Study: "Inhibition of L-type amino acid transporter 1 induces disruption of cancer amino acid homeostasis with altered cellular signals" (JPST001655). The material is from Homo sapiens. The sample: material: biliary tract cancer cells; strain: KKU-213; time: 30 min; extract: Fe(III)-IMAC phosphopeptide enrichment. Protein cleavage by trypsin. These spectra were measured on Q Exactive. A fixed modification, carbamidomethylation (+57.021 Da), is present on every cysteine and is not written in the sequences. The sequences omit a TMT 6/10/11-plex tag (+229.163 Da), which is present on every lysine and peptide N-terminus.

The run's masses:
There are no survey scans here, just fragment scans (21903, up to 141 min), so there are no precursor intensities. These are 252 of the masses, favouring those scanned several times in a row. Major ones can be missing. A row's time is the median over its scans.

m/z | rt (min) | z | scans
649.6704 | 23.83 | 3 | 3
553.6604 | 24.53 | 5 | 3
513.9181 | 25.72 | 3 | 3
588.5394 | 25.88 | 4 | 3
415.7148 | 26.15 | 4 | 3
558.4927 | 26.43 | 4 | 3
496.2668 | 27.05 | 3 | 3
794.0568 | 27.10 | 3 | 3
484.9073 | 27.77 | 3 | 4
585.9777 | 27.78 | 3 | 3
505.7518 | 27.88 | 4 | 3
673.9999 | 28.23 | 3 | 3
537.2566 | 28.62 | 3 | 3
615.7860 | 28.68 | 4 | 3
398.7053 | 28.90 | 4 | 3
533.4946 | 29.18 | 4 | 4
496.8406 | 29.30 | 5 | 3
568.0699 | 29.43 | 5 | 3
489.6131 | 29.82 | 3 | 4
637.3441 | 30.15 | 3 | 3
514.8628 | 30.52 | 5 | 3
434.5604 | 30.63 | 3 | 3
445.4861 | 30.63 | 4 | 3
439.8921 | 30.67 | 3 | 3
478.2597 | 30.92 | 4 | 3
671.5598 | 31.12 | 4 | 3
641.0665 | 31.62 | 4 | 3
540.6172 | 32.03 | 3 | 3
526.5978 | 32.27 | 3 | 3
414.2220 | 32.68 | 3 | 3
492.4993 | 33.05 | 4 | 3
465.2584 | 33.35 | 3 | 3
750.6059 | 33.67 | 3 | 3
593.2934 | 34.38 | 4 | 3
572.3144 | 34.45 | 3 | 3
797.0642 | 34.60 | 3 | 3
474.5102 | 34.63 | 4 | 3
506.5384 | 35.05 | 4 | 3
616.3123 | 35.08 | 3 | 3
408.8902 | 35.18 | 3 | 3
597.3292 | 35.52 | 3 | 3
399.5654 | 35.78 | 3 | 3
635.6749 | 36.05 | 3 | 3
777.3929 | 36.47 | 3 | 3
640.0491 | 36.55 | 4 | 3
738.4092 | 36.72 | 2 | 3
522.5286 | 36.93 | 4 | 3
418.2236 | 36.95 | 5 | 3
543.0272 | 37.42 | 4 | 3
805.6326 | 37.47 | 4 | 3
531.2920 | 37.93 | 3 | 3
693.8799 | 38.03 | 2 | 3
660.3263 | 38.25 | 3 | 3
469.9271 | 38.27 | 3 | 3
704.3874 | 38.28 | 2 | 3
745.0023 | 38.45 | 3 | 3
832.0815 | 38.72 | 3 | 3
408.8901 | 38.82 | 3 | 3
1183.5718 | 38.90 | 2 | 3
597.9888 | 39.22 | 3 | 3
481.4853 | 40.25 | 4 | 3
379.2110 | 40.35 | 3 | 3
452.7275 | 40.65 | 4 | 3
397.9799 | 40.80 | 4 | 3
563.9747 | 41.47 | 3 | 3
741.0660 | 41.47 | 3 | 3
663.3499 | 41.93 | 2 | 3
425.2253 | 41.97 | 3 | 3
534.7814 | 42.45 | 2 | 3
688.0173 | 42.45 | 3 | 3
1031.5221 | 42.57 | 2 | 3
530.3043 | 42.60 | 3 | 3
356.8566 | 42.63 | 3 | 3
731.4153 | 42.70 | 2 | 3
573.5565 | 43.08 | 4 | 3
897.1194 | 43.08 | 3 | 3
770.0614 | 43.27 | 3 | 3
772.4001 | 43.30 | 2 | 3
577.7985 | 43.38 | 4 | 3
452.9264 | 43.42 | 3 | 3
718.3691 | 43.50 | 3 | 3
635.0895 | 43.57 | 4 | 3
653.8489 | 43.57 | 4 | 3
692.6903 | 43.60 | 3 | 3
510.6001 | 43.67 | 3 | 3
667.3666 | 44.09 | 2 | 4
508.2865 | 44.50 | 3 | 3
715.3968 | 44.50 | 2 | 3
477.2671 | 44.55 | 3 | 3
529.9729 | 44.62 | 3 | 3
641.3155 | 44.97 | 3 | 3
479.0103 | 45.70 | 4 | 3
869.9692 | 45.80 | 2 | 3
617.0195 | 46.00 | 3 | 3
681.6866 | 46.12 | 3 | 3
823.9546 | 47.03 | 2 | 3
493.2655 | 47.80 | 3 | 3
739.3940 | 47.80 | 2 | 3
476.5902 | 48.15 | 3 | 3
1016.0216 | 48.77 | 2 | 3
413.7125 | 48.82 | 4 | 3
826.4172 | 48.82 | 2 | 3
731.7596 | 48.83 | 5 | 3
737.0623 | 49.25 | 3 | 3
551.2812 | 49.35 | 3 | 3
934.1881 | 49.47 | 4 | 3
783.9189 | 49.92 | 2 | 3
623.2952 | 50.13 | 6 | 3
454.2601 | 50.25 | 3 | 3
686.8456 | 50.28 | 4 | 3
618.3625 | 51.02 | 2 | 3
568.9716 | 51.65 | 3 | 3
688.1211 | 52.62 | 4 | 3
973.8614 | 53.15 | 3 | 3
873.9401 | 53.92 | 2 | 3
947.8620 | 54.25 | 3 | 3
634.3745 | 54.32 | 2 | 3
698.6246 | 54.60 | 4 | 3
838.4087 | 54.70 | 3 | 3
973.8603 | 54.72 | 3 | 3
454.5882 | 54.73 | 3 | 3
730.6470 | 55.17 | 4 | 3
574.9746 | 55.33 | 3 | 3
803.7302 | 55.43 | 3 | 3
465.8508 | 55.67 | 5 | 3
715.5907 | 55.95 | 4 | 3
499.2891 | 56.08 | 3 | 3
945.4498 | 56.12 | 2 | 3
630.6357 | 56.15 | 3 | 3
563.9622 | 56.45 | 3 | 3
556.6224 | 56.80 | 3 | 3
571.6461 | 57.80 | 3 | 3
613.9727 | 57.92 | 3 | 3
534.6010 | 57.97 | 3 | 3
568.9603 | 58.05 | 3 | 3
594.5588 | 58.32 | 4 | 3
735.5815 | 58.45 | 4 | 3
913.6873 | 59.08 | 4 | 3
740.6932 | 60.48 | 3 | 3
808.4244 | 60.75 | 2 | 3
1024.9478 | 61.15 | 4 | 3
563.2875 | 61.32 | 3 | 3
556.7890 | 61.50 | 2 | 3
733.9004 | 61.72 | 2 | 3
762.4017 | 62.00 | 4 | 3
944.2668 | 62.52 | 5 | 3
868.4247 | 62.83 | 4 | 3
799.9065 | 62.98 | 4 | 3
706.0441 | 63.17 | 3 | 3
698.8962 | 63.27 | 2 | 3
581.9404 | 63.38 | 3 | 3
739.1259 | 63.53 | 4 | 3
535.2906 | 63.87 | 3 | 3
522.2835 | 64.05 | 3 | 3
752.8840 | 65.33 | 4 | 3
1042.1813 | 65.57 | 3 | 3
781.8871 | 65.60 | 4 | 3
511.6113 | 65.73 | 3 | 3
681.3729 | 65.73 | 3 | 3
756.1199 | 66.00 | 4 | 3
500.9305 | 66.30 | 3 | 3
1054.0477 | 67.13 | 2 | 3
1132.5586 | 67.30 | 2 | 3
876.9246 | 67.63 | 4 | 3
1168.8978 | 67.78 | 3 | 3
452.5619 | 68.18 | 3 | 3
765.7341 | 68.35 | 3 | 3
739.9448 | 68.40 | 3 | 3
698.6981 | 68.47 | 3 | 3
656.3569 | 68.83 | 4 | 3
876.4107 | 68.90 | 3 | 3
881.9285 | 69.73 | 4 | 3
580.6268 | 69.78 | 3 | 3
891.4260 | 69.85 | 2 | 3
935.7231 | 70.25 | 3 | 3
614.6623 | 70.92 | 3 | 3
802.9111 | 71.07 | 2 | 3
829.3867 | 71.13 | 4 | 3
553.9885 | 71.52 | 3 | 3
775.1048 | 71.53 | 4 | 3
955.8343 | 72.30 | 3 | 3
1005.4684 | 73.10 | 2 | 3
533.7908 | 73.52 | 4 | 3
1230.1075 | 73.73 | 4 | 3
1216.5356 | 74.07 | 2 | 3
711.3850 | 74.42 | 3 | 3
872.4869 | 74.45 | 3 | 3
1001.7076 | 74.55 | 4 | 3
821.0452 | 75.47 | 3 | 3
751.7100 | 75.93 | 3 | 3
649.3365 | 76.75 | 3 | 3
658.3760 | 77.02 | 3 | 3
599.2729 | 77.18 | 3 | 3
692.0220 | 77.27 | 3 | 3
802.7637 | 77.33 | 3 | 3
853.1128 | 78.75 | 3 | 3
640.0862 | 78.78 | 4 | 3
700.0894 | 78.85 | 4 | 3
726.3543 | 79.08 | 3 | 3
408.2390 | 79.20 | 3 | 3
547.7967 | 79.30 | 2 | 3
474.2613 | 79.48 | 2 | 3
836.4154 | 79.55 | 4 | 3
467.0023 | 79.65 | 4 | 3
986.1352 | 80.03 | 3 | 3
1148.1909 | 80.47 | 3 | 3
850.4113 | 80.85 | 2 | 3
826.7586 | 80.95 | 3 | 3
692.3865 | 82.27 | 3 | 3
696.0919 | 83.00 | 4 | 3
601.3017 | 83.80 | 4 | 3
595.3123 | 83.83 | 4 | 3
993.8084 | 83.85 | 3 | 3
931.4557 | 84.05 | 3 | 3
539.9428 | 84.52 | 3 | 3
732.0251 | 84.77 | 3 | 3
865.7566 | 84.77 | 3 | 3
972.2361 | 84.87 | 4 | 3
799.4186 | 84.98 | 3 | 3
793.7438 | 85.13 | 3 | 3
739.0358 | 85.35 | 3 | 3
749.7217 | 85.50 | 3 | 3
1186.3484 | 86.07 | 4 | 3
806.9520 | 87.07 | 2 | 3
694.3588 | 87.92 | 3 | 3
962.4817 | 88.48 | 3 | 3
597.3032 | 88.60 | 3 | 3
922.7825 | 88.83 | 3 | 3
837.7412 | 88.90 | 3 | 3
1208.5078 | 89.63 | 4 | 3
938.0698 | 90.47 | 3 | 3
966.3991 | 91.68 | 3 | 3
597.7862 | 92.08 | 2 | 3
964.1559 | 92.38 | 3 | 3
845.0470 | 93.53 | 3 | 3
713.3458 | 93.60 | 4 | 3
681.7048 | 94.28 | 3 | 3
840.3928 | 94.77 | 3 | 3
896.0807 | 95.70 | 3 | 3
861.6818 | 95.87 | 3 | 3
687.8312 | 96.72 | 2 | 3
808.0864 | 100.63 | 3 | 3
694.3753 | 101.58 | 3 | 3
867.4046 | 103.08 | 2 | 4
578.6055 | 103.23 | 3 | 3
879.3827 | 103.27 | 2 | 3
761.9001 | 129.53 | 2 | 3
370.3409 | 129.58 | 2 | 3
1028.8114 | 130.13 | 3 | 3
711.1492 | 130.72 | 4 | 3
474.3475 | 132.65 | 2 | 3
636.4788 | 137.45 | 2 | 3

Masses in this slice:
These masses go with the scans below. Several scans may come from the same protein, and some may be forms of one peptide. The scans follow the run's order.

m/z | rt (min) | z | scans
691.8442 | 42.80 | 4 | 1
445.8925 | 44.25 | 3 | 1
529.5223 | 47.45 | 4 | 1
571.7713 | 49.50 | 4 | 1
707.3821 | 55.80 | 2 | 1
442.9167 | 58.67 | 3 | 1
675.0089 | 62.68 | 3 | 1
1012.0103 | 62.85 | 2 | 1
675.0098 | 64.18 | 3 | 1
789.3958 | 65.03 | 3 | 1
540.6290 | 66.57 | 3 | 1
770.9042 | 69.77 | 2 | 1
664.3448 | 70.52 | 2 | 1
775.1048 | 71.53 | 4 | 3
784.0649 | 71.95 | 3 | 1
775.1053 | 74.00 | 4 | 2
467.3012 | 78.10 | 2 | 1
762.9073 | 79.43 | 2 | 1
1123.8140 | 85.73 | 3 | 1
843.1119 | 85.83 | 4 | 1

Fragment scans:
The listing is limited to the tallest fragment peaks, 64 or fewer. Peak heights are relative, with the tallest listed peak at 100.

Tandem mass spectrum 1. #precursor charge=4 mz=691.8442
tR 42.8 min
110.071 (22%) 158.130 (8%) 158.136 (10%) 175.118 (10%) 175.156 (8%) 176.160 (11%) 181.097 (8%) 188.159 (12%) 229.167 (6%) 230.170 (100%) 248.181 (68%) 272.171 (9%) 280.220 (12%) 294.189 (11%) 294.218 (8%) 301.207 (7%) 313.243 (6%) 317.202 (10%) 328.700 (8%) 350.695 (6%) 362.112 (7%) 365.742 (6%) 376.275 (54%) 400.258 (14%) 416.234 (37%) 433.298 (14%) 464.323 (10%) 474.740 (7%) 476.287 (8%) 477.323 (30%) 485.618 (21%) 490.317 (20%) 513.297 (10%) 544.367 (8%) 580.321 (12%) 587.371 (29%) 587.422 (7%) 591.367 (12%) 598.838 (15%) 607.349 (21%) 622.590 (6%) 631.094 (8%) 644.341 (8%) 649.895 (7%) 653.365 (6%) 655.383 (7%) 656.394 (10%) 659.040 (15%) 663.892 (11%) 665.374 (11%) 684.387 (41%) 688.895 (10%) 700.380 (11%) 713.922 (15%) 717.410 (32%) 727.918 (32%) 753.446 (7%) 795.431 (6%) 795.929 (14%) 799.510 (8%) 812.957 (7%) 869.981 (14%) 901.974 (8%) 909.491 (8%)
Fragment ions:
mz,ion
376.28,y1
477.32,y2
591.37,y3
587.42,b1
294.22,b1(2+)
799.51,b3
400.26,b3(2+)
607.35,b6(2+)
663.89,b7(2+)
727.92,b8(2+)
485.62,b8(3+)
901.97,b11(2+)
717.41,y5-98
598.84,b6-17(2+)
655.38,b7-17(2+)
230.17,cleaved tag
Proposed peptide: KPDREEIQM[Oxidation]SNM[Oxidation]GS[Phospho]NTK (prob. 98%)
Source protein: Catenin delta-1 (CTNND1, O60716)

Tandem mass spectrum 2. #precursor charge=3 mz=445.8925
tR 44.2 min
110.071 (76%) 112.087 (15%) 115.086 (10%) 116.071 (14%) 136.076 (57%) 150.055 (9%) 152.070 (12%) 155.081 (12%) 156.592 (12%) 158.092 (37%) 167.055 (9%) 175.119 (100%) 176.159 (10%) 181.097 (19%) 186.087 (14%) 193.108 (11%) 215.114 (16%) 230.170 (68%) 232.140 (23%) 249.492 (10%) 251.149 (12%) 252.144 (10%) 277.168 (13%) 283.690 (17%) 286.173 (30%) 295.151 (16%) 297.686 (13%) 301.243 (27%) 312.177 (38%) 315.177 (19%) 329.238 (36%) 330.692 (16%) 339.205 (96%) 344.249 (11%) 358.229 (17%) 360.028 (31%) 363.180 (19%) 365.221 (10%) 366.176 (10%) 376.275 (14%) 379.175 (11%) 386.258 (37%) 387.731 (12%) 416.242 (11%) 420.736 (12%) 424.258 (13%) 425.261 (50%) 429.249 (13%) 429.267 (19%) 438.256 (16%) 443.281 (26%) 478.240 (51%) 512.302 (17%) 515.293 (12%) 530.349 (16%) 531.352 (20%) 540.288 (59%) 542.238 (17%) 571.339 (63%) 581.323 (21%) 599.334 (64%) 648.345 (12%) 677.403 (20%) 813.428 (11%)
Fragment ions:
mz,ion
175.12,y1
312.18,y2
156.59,y2(2+)
425.26,y3
540.29,y4
329.24,b1
386.26,b2
443.28,b3
158.09,y1-17
295.15,y2-17
512.30,b4-98
599.33,b5-98
813.43,b7-98
301.24,a1
366.18,int DLH
110.07,Imm-H
112.09,Imm-R-17
230.17,cleaved tag
Proposed peptide: VGGS[Phospho]SVDLHR (prob. 55%) / VGGSS[Phospho]VDLHR (prob. 45%)
Same sequence; the site is what is uncertain.
Source protein: Catenin delta-1 (CTNND1, O60716)

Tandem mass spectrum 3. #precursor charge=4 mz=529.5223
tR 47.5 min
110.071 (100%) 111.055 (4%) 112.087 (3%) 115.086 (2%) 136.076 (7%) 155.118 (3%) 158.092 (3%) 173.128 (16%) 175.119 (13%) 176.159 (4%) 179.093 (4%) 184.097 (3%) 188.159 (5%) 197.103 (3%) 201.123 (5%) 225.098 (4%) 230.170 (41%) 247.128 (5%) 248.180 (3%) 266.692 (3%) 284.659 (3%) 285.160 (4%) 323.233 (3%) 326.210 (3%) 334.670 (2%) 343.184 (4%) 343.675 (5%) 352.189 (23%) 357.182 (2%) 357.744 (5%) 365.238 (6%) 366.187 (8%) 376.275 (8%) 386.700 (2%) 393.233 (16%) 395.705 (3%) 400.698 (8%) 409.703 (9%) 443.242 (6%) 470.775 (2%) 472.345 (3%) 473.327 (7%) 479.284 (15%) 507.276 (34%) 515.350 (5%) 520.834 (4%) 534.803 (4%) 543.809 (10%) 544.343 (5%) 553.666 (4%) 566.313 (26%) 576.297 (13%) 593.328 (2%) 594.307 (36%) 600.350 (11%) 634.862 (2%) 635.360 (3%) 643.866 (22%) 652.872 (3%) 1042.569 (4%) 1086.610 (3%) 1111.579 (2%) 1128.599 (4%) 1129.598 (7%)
Fragment ions:
mz,ion
175.12,y1
266.69,y2(2+)
323.23,y3(2+)
393.23,b1
507.28,b2
594.31,b3
366.19,b4(2+)
409.70,b5(2+)
158.09,y1-17
515.35,y2-17
357.74,y4-98(2+)
1086.61,y7-98
543.81,y7-98(2+)
600.35,y8-98(2+)
643.87,y9-98(2+)
576.30,b3-18
357.18,b4-18(2+)
400.70,b5-18(2+)
365.24,a1
479.28,a2
566.31,a3
173.13,int SL-28
197.10,int SH-28
201.12,int SL
225.10,int SH
110.07,Imm-H
112.09,Imm-R-17
136.08,Imm-Y
230.17,cleaved tag
Proposed peptide: YNSHSLENES[Phospho]IKR (prob. 99%)
Source protein: Myotubularin (MTM1, Q13496)

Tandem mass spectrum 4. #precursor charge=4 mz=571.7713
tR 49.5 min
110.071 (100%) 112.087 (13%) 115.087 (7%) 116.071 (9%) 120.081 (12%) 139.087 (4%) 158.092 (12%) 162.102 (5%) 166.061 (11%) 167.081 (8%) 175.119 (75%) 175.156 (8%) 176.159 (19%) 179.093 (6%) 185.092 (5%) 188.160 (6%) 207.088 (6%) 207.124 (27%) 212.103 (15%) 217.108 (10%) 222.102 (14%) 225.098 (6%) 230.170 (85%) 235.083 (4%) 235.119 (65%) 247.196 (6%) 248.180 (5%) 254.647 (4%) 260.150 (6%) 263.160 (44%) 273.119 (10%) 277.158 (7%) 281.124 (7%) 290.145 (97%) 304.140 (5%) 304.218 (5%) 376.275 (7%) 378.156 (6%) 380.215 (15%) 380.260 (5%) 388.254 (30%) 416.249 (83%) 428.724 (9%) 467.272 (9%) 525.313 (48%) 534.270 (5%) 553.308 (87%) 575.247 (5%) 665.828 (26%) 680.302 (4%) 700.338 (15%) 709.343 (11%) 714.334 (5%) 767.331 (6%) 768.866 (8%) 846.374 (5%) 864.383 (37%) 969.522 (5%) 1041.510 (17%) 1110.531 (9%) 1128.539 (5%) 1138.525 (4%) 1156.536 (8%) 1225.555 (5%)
Fragment ions:
mz,ion
175.12,y1
290.15,y2
680.30,y5
767.33,y6
864.38,y7
665.83,y11(2+)
416.25,b1
553.31,b2
277.16,b2(2+)
158.09,y1-17
273.12,y2-17
846.37,y7-18
700.34,y12-98(2+)
768.87,y13-98(2+)
428.72,b5-98(2+)
534.27,b7-98(2+)
388.25,a1
525.31,a2
167.08,int PS-18
185.09,int PS
207.12,int HP-28
212.10,int PN
235.12,int HP
467.27,int PNVR
575.25,int PSFQD
110.07,Imm-H
112.09,Imm-R-17
120.08,Imm-F
230.17,cleaved tag
Proposed peptide: WHPHS[Phospho]PNVRPSFQDDR (prob. 99%)
Source protein: Isoform 2 of Band 4.1-like protein 4B (EPB41L4B, Q9H329-2)

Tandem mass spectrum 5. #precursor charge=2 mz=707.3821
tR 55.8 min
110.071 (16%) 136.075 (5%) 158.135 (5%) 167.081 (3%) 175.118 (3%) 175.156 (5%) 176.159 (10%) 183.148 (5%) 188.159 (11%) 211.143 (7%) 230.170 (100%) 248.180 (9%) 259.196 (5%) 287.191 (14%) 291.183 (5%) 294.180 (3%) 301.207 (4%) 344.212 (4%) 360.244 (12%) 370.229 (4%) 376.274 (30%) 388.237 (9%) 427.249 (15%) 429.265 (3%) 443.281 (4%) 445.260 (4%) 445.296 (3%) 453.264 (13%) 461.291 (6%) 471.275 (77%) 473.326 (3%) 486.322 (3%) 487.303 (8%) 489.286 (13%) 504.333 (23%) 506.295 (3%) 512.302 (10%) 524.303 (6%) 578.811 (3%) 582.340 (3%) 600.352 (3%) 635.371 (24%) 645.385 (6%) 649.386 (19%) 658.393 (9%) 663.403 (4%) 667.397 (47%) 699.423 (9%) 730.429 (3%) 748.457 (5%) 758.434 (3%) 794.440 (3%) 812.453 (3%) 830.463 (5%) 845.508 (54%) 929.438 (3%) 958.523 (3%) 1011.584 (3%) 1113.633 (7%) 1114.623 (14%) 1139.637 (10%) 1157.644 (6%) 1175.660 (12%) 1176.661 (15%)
Fragment ions:
mz,ion
376.27,y1
504.33,y2
635.37,y3
748.46,y4
845.51,y5
287.19,b1
388.24,b2
486.32,y2-18
487.30,y2-17
370.23,b2-18
471.28,b3-98
812.45,b6-98
259.20,a1
360.24,a2
658.39,parent-98(2+)
230.17,cleaved tag
Proposed peptide: GTT[Phospho]PLMQK (prob. 98%)
Source protein: a variant or close relative of Catenin delta-1 (CTNND1, O60716)

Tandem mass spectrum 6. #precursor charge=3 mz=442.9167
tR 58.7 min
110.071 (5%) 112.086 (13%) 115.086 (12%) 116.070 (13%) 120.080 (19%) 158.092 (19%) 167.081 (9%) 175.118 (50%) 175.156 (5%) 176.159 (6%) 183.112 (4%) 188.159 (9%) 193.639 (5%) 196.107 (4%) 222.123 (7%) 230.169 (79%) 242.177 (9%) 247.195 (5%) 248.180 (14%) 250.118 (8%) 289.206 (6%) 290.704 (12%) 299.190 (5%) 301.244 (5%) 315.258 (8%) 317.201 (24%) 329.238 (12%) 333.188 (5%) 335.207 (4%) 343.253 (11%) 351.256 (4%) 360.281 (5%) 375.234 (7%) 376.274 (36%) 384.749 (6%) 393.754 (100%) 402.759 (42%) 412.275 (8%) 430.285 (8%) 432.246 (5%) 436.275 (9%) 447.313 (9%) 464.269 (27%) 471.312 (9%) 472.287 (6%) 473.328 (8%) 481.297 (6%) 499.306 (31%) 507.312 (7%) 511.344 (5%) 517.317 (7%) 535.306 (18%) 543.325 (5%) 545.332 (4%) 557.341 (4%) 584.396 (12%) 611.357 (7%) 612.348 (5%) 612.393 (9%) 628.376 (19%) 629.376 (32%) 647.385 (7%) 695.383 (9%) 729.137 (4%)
Fragment ions: none
Proposed peptide: not identified

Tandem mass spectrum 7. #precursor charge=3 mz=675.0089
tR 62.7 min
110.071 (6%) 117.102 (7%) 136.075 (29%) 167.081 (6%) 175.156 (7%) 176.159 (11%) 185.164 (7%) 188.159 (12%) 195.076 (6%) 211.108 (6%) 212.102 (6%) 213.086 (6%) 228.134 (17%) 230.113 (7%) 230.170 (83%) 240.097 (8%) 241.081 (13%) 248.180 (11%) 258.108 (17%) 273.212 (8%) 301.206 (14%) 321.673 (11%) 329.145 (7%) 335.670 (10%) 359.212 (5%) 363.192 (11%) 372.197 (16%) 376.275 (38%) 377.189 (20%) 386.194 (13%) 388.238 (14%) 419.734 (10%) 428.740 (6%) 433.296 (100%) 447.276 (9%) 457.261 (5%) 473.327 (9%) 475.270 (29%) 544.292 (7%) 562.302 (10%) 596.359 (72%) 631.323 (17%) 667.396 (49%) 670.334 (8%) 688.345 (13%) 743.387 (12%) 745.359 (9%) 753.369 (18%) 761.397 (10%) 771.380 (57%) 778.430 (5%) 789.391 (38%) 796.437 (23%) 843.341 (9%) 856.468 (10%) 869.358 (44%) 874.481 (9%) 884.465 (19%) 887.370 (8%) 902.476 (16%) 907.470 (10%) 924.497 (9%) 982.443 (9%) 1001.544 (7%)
Fragment ions:
mz,ion
376.28,y1
433.30,y2
596.36,y3
667.40,y4
796.44,y5
924.50,y6
301.21,b1
388.24,b2
475.27,b3
562.30,b4
887.37,b7
778.43,y5-18
907.47,y6-17
457.26,b3-18
544.29,b4-18
631.32,b5-98
688.35,b6-98
789.39,b7-98
869.36,b7-18
902.48,b8-98
982.44,b8-18
1001.54,b9-98
273.21,a1
447.28,a3
228.13,int VQ
230.11,int QE-28
240.10,int QE-18
258.11,int QE
329.15,int QEA
136.08,Imm-Y
230.17,cleaved tag
Proposed peptide: ASSSS[Phospho]GTIVQEAYGK (prob. 90%) / ASSS[Phospho]SGTIVQEAYGK (prob. 5%)
Same sequence; the site is what is uncertain.
Source protein: Nesprin-2 (SYNE2, Q8WXH0)

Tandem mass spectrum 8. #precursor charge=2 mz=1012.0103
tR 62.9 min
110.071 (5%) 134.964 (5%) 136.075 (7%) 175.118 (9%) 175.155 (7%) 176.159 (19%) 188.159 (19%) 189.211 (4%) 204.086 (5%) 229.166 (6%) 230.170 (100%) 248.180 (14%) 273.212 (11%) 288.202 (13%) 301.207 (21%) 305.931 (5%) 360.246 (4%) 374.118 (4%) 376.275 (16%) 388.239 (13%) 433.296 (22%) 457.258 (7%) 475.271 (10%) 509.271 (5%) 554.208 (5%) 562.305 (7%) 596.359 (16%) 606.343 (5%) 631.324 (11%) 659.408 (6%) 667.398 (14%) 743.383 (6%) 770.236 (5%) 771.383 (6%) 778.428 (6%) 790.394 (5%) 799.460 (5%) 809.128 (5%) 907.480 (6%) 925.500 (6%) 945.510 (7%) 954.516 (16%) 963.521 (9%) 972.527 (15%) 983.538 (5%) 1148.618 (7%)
Same neutral mass as scan 7, in a different charge state and at about the same time. Recurring here: scan 7's b1, b2, b3, b4, y1, y2, y3 and y4.
Fragment ions:
mz,ion
376.28,y1
433.30,y2
596.36,y3
667.40,y4
301.21,b1
388.24,b2
475.27,b3
562.31,b4
778.43,y5-18
907.48,y6-17
457.26,b3-18
631.32,b5-98
273.21,a1
360.25,a2
136.08,Imm-Y
230.17,cleaved tag
Proposed peptide: ASSSS[Phospho]GTIVQEAYGK (prob. 70%) / ASSSSGT[Phospho]IVQEAYGK (prob. 20%)
Same sequence; the site is what is uncertain.
Source protein: Nesprin-2 (SYNE2, Q8WXH0)

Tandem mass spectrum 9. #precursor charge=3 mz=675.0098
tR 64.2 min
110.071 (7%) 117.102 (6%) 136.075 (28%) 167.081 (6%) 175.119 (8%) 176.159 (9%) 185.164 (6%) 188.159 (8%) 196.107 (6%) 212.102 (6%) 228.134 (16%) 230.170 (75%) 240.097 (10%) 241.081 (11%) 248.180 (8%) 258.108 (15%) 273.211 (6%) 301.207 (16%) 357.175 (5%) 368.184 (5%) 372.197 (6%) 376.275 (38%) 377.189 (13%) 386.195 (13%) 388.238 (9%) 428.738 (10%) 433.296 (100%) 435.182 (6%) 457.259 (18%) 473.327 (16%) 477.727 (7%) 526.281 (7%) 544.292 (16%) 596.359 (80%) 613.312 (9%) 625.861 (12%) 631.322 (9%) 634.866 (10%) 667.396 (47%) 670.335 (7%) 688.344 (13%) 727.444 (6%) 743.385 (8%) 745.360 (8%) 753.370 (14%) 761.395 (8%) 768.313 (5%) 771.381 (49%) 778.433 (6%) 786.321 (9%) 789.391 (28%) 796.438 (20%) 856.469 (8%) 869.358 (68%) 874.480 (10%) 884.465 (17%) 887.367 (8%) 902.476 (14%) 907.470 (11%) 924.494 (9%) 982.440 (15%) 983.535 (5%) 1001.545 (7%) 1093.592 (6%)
The same precursor as scan 7. A modification may sit on another residue here, which would move the fragments between the two sites. Shared peaks include scan 7's b2, b7, y1, y2, y3, y4, y5 and y6.
Fragment ions:
mz,ion
376.28,y1
433.30,y2
596.36,y3
667.40,y4
796.44,y5
924.49,y6
301.21,b1
388.24,b2
786.32,b6
887.37,b7
778.43,y5-18
907.47,y6-17
457.26,b3-98
544.29,b4-98
631.32,b5-98
688.34,b6-98
768.31,b6-18
789.39,b7-98
869.36,b7-18
902.48,b8-98
982.44,b8-18
1001.55,b9-98
273.21,a1
228.13,int VQ
240.10,int QE-18
258.11,int QE
357.18,int VQE
136.08,Imm-Y
230.17,cleaved tag
Proposed peptide: ASS[Phospho]SSGTIVQEAYGK (prob. 60%) / ASSS[Phospho]SGTIVQEAYGK (prob. 35%) / ASSSS[Phospho]GTIVQEAYGK (prob. 5%)
Same sequence; the site is what is uncertain.
Source protein: Nesprin-2 (SYNE2, Q8WXH0)

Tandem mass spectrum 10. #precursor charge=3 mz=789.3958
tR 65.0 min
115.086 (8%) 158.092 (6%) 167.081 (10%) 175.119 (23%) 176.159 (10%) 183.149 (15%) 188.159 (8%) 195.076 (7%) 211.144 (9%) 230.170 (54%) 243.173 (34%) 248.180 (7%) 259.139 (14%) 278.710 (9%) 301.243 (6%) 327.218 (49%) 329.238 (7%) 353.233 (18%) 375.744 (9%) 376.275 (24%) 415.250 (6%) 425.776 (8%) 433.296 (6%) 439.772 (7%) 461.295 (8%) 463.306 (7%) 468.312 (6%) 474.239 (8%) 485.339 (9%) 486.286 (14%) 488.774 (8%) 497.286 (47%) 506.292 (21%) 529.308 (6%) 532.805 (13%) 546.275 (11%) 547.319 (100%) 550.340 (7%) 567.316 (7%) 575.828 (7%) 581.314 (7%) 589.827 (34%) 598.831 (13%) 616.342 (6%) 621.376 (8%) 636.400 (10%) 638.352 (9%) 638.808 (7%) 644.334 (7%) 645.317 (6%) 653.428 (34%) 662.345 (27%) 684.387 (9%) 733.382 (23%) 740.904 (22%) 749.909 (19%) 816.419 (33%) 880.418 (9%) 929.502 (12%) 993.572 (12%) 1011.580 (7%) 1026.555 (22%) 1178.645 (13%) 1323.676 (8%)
Fragment ions:
mz,ion
175.12,y1
547.32,y5
329.24,b1
485.34,b2
243.17,b2(2+)
546.28,b7(2+)
158.09,y1-17
259.14,y2-17
529.31,y5-18
644.33,y6-17
468.31,b2-17
653.43,b4-98
327.22,b4-98(2+)
375.74,b5-98(2+)
439.77,b6-98(2+)
993.57,b7-98
497.29,b7-98(2+)
532.81,b8-98(2+)
1178.65,b9-98
589.83,b9-98(2+)
638.35,b10-98(2+)
301.24,a1
183.15,int PL-28
211.14,int PL
230.17,cleaved tag
Proposed peptide: VRVS[Phospho]PQDANPLM[Oxidation]ANGTLTR at M+1 (prob. 65%) / other (prob. 35%)
Source protein: Catenin delta-1 (CTNND1, O60716), if the peptide is right

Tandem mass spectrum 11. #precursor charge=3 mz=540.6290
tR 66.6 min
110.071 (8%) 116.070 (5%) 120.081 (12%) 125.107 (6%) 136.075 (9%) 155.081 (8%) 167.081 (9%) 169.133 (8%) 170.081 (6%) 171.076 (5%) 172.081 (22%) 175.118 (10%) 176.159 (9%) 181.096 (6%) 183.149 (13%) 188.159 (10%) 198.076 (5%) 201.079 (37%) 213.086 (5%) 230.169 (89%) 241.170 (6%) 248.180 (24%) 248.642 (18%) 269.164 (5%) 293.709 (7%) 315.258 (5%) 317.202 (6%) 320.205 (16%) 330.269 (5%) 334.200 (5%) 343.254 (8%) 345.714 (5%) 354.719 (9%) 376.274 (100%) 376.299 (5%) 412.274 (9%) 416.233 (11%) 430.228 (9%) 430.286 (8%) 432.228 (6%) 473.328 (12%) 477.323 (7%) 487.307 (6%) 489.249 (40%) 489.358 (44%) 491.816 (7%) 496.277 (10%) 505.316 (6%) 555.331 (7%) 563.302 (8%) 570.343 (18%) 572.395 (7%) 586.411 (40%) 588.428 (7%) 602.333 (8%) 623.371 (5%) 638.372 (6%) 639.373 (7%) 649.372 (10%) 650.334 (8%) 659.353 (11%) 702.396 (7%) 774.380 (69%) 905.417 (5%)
Fragment ions:
mz,ion
376.27,y1
489.36,y2
586.41,y3
293.71,y3(2+)
317.20,b1
489.25,b3
602.33,b4
659.35,b5
774.38,b6
905.42,b7
230.17,cleaved tag
Proposed peptide: SGDLGDMEPLK (prob. 99%)
Source protein: Catenin delta-1 (CTNND1, O60716)

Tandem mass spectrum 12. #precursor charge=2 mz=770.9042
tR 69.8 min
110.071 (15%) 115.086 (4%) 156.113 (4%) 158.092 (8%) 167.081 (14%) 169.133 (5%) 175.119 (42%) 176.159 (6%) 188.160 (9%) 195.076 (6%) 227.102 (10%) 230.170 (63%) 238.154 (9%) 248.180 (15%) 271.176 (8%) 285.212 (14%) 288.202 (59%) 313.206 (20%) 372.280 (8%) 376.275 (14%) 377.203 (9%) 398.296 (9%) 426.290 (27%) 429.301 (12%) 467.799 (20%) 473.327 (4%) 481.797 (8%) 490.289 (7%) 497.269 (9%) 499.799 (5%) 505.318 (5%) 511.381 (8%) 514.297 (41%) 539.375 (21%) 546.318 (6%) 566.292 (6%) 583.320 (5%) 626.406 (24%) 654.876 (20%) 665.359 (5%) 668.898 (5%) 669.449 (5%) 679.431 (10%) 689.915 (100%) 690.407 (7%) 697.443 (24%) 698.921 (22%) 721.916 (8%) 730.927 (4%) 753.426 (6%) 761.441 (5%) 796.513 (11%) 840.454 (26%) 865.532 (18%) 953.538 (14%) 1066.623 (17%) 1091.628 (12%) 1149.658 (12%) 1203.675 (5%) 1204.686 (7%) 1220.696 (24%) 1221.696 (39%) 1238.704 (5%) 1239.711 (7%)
Fragment ions:
mz,ion
175.12,y1
288.20,y2
514.30,y4
377.20,b1
490.29,b2
690.41,b4
761.44,b5
158.09,y1-17
271.18,y2-17
497.27,y4-17
583.32,y5-98
753.43,y7-98
840.45,y8-98
953.54,y9-98
1066.62,y10-98
426.29,b2-64
539.38,b3-64
626.41,b4-64
697.44,b5-64
796.51,b6-64
721.92,parent-98(2+)
230.17,cleaved tag
Proposed peptide: M[Oxidation]LISAVS[Phospho]PEIR (prob. 99%)
Source protein: Transcription factor E2F8 (E2F8, A0AVK6)

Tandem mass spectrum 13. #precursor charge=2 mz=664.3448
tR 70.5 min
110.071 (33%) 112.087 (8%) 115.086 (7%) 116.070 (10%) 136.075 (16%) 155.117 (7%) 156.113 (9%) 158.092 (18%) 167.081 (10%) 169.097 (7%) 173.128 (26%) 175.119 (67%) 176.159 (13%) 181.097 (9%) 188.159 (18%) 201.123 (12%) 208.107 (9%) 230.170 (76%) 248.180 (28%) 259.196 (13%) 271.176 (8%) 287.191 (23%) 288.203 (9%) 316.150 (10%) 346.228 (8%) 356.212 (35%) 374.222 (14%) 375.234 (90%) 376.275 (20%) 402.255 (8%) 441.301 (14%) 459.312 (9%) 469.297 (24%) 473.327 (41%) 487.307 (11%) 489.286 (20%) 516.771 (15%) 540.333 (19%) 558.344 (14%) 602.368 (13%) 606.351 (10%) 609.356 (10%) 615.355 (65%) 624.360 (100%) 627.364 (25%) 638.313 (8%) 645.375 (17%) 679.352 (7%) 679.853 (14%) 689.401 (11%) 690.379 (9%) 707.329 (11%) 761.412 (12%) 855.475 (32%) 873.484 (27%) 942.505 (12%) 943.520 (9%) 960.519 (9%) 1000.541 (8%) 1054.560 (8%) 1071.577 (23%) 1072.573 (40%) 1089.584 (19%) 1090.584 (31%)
Fragment ions:
mz,ion
175.12,y1
288.20,y2
375.23,y3
690.38,y6
761.41,y7
287.19,b1
638.31,b4
158.09,y1-17
271.18,y2-17
943.52,y9-98
356.21,b2-98
469.30,b3-98
540.33,b4-98
627.36,b5-98
707.33,b5-18
855.48,b7-98
942.51,b8-98
259.20,a1
615.36,parent-98(2+)
316.15,int SLD
112.09,Imm-R-17
230.17,cleaved tag
Proposed peptide: GS[Phospho]LASLDSLR (prob. 98%)
Source protein: Catenin delta-1 (CTNND1, O60716)

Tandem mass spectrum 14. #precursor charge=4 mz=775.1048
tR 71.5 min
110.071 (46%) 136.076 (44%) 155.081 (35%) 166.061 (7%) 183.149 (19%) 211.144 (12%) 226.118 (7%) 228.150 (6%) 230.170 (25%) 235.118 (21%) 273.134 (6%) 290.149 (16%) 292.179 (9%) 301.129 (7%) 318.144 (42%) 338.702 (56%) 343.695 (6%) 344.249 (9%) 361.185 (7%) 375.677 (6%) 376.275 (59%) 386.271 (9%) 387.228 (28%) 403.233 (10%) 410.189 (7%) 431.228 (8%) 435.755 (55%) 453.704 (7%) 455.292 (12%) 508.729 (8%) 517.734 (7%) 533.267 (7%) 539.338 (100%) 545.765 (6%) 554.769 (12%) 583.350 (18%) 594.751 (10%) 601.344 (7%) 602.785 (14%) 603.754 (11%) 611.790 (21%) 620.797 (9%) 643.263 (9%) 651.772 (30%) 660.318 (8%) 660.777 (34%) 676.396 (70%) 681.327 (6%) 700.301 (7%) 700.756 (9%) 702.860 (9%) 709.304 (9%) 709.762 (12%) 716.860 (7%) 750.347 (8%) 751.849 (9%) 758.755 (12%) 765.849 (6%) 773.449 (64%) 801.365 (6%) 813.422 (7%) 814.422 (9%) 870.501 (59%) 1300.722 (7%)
Fragment ions:
mz,ion
376.28,y1
539.34,y2
676.40,y3
338.70,y3(2+)
453.70,b6(2+)
110.07,Imm-H
136.08,Imm-Y
230.17,cleaved tag
Proposed peptide: SIS[Phospho]DGHSWHVPDSPSCPEHHYK (prob. 20%) / S[Phospho]ISDGHSWHVPDSPSCPEHHYK (prob. 20%) / SISDGHS[Phospho]WHVPDSPSCPEHHYK (prob. 10%) / SISDGHSWHVPDS[Phospho]PSCPEHHYK (prob. 5%) / other (prob. 45%)
Same sequence; the site is what is uncertain.
Source protein: Nesprin-2 (SYNE2, Q8WXH0), if the peptide is right

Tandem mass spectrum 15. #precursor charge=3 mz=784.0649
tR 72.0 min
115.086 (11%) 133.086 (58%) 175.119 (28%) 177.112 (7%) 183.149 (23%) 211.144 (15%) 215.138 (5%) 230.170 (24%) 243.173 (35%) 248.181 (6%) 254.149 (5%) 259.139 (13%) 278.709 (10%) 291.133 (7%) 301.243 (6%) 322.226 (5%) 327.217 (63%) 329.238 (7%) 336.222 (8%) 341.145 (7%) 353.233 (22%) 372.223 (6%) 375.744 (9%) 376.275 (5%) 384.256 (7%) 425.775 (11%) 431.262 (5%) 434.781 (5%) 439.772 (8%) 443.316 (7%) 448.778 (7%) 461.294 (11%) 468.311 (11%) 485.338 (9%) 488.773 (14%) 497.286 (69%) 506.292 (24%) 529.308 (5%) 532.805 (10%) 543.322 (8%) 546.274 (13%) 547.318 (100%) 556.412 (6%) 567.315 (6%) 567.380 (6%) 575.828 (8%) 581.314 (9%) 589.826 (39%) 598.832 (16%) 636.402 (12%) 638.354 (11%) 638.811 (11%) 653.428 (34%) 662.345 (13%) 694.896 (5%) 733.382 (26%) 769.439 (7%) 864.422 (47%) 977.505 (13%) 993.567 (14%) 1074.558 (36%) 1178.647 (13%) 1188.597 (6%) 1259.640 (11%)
Fragment ions:
mz,ion
175.12,y1
547.32,y5
329.24,b1
485.34,b2
243.17,b2(2+)
546.27,b7(2+)
638.81,b9(2+)
259.14,y2-17
372.22,y3-17
529.31,y5-18
468.31,b2-17
567.38,b3-17
653.43,b4-98
327.22,b4-98(2+)
375.74,b5-98(2+)
439.77,b6-98(2+)
993.57,b7-98
497.29,b7-98(2+)
532.81,b8-98(2+)
1178.65,b9-98
589.83,b9-98(2+)
638.35,b10-98(2+)
694.90,b11-98(2+)
301.24,a1
556.41,a3
183.15,int PL-28
211.14,int PL
215.14,int TL
341.15,int PQD
230.17,cleaved tag
Proposed peptide: VRVS[Phospho]PQDANPLMANGTLTR at M+1 (prob. 80%) / other (prob. 20%)
Source protein: Catenin delta-1 (CTNND1, O60716), if the peptide is right

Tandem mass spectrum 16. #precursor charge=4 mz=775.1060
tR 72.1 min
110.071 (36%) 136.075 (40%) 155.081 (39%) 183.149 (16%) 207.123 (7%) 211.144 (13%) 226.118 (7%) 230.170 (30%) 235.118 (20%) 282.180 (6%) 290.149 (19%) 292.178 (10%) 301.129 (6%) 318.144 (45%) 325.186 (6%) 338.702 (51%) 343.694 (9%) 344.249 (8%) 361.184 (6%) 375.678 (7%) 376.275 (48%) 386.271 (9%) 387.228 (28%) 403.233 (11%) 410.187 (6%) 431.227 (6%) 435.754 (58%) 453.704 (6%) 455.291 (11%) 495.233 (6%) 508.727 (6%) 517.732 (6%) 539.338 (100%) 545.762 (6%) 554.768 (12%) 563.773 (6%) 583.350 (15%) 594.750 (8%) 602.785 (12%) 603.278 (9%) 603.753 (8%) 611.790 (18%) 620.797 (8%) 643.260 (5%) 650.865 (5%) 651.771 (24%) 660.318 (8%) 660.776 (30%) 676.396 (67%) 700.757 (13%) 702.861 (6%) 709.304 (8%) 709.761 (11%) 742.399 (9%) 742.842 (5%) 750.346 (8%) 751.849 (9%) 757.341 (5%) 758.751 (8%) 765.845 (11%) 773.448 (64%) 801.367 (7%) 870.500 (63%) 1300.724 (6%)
Fragment ions:
mz,ion
376.28,y1
539.34,y2
676.40,y3
338.70,y3(2+)
110.07,Imm-H
136.08,Imm-Y
230.17,cleaved tag
Proposed peptide: SIS[Phospho]DGHSWHVPDSPSCPEHHYK (prob. 25%) / S[Phospho]ISDGHSWHVPDSPSCPEHHYK (prob. 20%) / SISDGHS[Phospho]WHVPDSPSCPEHHYK (prob. 10%) / other (prob. 45%)
Same sequence; the site is what is uncertain.
Source protein: Nesprin-2 (SYNE2, Q8WXH0), if the peptide is right

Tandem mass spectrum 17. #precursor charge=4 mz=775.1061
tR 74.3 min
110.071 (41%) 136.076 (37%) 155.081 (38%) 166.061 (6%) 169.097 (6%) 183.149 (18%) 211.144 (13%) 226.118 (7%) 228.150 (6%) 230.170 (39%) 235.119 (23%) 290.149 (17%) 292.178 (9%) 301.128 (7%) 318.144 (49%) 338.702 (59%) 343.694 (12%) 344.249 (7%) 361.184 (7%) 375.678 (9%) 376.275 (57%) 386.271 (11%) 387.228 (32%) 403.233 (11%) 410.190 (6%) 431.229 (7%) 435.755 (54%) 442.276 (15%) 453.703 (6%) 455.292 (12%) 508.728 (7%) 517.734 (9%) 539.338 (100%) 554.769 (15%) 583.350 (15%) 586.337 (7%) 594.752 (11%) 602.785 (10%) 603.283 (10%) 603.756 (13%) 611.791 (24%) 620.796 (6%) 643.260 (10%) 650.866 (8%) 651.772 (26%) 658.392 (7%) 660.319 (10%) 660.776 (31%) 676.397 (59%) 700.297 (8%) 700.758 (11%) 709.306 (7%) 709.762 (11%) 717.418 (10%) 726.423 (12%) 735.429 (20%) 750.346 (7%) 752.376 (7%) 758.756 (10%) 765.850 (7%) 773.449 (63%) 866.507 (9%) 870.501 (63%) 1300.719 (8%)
Fragment ions:
mz,ion
376.28,y1
539.34,y2
676.40,y3
338.70,y3(2+)
453.70,b6(2+)
110.07,Imm-H
136.08,Imm-Y
230.17,cleaved tag
Proposed peptide: SIS[Phospho]DGHSWHVPDSPSCPEHHYK (prob. 25%) / S[Phospho]ISDGHSWHVPDSPSCPEHHYK (prob. 20%) / SISDGHS[Phospho]WHVPDSPSCPEHHYK (prob. 10%) / other (prob. 45%)
Same sequence; the site is what is uncertain.
Source protein: Nesprin-2 (SYNE2, Q8WXH0), if the peptide is right

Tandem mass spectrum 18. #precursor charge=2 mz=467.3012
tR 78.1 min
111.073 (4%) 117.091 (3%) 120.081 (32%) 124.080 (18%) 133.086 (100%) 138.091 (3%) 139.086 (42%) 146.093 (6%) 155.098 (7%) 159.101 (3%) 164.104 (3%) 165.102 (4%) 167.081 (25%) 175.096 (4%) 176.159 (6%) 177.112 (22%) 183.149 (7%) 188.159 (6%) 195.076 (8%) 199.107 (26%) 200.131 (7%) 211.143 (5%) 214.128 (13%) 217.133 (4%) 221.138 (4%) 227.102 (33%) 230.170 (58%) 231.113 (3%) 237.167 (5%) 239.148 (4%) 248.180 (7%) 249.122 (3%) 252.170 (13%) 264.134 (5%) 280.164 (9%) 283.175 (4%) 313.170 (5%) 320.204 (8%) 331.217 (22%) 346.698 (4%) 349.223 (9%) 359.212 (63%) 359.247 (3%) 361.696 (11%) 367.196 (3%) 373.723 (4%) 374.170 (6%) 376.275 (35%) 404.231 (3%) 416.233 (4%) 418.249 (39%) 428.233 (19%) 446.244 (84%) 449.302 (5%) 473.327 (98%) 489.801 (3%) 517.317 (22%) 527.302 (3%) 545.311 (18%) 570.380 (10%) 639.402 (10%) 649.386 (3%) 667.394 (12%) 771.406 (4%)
Fragment ions: none
Proposed peptide: unknown

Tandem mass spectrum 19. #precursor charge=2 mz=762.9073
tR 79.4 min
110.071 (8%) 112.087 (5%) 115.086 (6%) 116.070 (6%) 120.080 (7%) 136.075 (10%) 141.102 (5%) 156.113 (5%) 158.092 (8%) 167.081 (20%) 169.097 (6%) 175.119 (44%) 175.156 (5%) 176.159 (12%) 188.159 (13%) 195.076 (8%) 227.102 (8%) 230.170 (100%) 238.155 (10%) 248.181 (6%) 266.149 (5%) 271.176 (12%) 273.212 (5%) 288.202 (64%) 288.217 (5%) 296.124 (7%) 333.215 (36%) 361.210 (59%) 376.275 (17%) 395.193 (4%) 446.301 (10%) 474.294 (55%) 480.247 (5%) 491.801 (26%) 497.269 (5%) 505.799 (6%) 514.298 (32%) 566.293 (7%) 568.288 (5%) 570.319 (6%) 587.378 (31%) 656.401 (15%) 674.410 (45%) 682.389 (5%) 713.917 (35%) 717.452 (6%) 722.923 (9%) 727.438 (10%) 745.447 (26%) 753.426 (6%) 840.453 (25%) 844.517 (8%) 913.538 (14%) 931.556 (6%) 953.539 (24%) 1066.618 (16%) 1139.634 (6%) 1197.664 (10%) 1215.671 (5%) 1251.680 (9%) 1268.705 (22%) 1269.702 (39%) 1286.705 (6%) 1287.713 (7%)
Compared with scan 12, this peptide measures about 15.99 Da lighter. Recurring here: scan 12's y1, y2 and y4. Shifted by that mass: that scan's b1 to 361.21, b2 to 474.29, b4 to 674.41, b5 to 745.45.
Fragment ions:
mz,ion
175.12,y1
288.20,y2
514.30,y4
361.21,b1
474.29,b2
587.38,b3
674.41,b4
745.45,b5
844.52,b6
158.09,y1-17
271.18,y2-17
497.27,y4-17
682.39,y6-98
753.43,y7-98
840.45,y8-98
953.54,y9-98
1066.62,y10-98
656.40,b4-18
727.44,b5-18
913.54,b7-98
1139.63,b9-98
333.22,a1
446.30,a2
717.45,a5
713.92,parent-98(2+)
227.10,int PE
112.09,Imm-R-17
230.17,cleaved tag
Proposed peptide: MLISAVS[Phospho]PEIR (prob. 99%)
Source protein: Transcription factor E2F8 (E2F8, A0AVK6)

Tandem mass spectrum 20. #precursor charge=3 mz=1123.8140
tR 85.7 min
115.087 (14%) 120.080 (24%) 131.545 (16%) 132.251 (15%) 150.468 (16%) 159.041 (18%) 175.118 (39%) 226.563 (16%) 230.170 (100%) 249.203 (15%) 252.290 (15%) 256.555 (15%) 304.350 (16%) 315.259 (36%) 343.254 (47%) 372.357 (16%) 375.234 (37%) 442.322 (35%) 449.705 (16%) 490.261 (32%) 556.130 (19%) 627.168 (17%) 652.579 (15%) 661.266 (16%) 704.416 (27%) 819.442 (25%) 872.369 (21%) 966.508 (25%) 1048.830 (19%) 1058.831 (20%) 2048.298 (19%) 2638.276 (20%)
Fragment ions:
mz,ion
175.12,y1
375.23,y3
490.26,y4
343.25,b1
442.32,b2
704.42,b4
819.44,b5
966.51,b6
315.26,a1
120.08,Imm-F
230.17,cleaved tag
Proposed peptide: LVFDDFCDS[Phospho]SNVSNKDS[Phospho]SEDDISR (prob. 10%) / LVFDDFCDSSNVSNKDS[Phospho]S[Phospho]EDDISR (prob. 10%) / LVFDDFCDS[Phospho]SNVSNKDSS[Phospho]EDDISR (prob. 10%) / LVFDDFCDSSNVS[Phospho]NKDS[Phospho]SEDDISR (prob. 10%) / other (prob. 60%)
Same sequence; the site is what is uncertain.
Source protein: ORC ubiquitin ligase 1 (OBI1, Q5W0B1), if the peptide is right

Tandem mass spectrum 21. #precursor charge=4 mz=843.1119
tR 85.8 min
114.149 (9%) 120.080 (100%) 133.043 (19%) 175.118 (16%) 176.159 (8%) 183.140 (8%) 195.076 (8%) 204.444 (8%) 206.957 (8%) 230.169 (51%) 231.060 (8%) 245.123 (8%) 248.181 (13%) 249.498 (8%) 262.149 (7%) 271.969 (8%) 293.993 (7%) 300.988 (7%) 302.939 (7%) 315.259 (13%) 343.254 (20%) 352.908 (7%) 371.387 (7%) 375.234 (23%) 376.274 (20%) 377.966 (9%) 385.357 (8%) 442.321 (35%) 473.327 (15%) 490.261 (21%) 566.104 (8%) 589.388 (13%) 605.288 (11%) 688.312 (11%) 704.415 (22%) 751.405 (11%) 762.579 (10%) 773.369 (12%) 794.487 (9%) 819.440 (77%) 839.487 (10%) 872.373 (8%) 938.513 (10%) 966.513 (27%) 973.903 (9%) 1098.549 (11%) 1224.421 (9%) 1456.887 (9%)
Fragment ions:
mz,ion
175.12,y1
262.15,y2
375.23,y3
490.26,y4
605.29,y5
343.25,b1
442.32,b2
589.39,b3
704.42,b4
819.44,b5
966.51,b6
245.12,y2-17
315.26,a1
938.51,a6
231.06,int DD
120.08,Imm-F
133.04,Imm-C(cam)
230.17,cleaved tag
Proposed peptide: LVFDDFCDSSNVS[Phospho]NKDS[Phospho]SEDDISR (prob. 10%) / LVFDDFCDSSNVSNKDS[Phospho]S[Phospho]EDDISR (prob. 10%) / LVFDDFCDS[Phospho]SNVSNKDS[Phospho]SEDDISR (prob. 10%) / LVFDDFCDSS[Phospho]NVSNKDS[Phospho]SEDDISR (prob. 10%) / other (prob. 60%)
Same sequence; the site is what is uncertain.
Source protein: ORC ubiquitin ligase 1 (OBI1, Q5W0B1), if the peptide is right

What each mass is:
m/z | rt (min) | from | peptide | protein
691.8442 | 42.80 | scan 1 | KPDREEIQM[Oxidation]SNM[Oxidation]GS[Phospho]NTK | CTNND1
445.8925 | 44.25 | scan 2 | VGGS[Phospho]SVDLHR (site uncertain) | CTNND1
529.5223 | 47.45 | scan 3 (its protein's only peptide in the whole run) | YNSHSLENES[Phospho]IKR | MTM1 (rests on one peptide)
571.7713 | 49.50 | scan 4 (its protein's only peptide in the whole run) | WHPHS[Phospho]PNVRPSFQDDR | EPB41L4B (rests on one peptide)
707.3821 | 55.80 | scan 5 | GTT[Phospho]PLMQK | a variant or close relative of CTNND1
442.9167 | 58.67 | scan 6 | unknown | -
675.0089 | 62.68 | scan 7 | ASSSS[Phospho]GTIVQEAYGK (site uncertain) | SYNE2
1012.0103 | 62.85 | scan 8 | ASSSS[Phospho]GTIVQEAYGK (site uncertain) | SYNE2
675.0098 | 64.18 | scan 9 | ASS[Phospho]SSGTIVQEAYGK (site uncertain) | SYNE2
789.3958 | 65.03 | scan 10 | VRVS[Phospho]PQDANPLM[Oxidation]ANGTLTR at M+1 (uncertain) | CTNND1, if the peptide is right
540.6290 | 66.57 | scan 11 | SGDLGDMEPLK | CTNND1
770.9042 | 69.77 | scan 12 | M[Oxidation]LISAVS[Phospho]PEIR | E2F8
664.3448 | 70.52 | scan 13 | GS[Phospho]LASLDSLR | CTNND1
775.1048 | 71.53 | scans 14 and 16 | SIS[Phospho]DGHSWHVPDSPSCPEHHYK (only a guess) | SYNE2, if the peptide is right
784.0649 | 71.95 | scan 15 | VRVS[Phospho]PQDANPLMANGTLTR at M+1 (uncertain) | CTNND1, if the peptide is right
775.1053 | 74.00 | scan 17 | SIS[Phospho]DGHSWHVPDSPSCPEHHYK (only a guess) | SYNE2, if the peptide is right
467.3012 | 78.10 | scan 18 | unknown | -
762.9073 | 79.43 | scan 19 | MLISAVS[Phospho]PEIR | E2F8
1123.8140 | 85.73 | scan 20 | LVFDDFCDS[Phospho]SNVSNKDS[Phospho]SEDDISR (only a guess) | OBI1, if the peptide is right
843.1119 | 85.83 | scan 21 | LVFDDFCDSSNVS[Phospho]NKDS[Phospho]SEDDISR (only a guess) | OBI1, if the peptide is right

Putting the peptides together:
- Scans 1, 2, 5, 11 and 13: 5 peptides of Catenin delta-1 (CTNND1, O60716) or of its close relatives. Scans 10 and 15 may belong here too.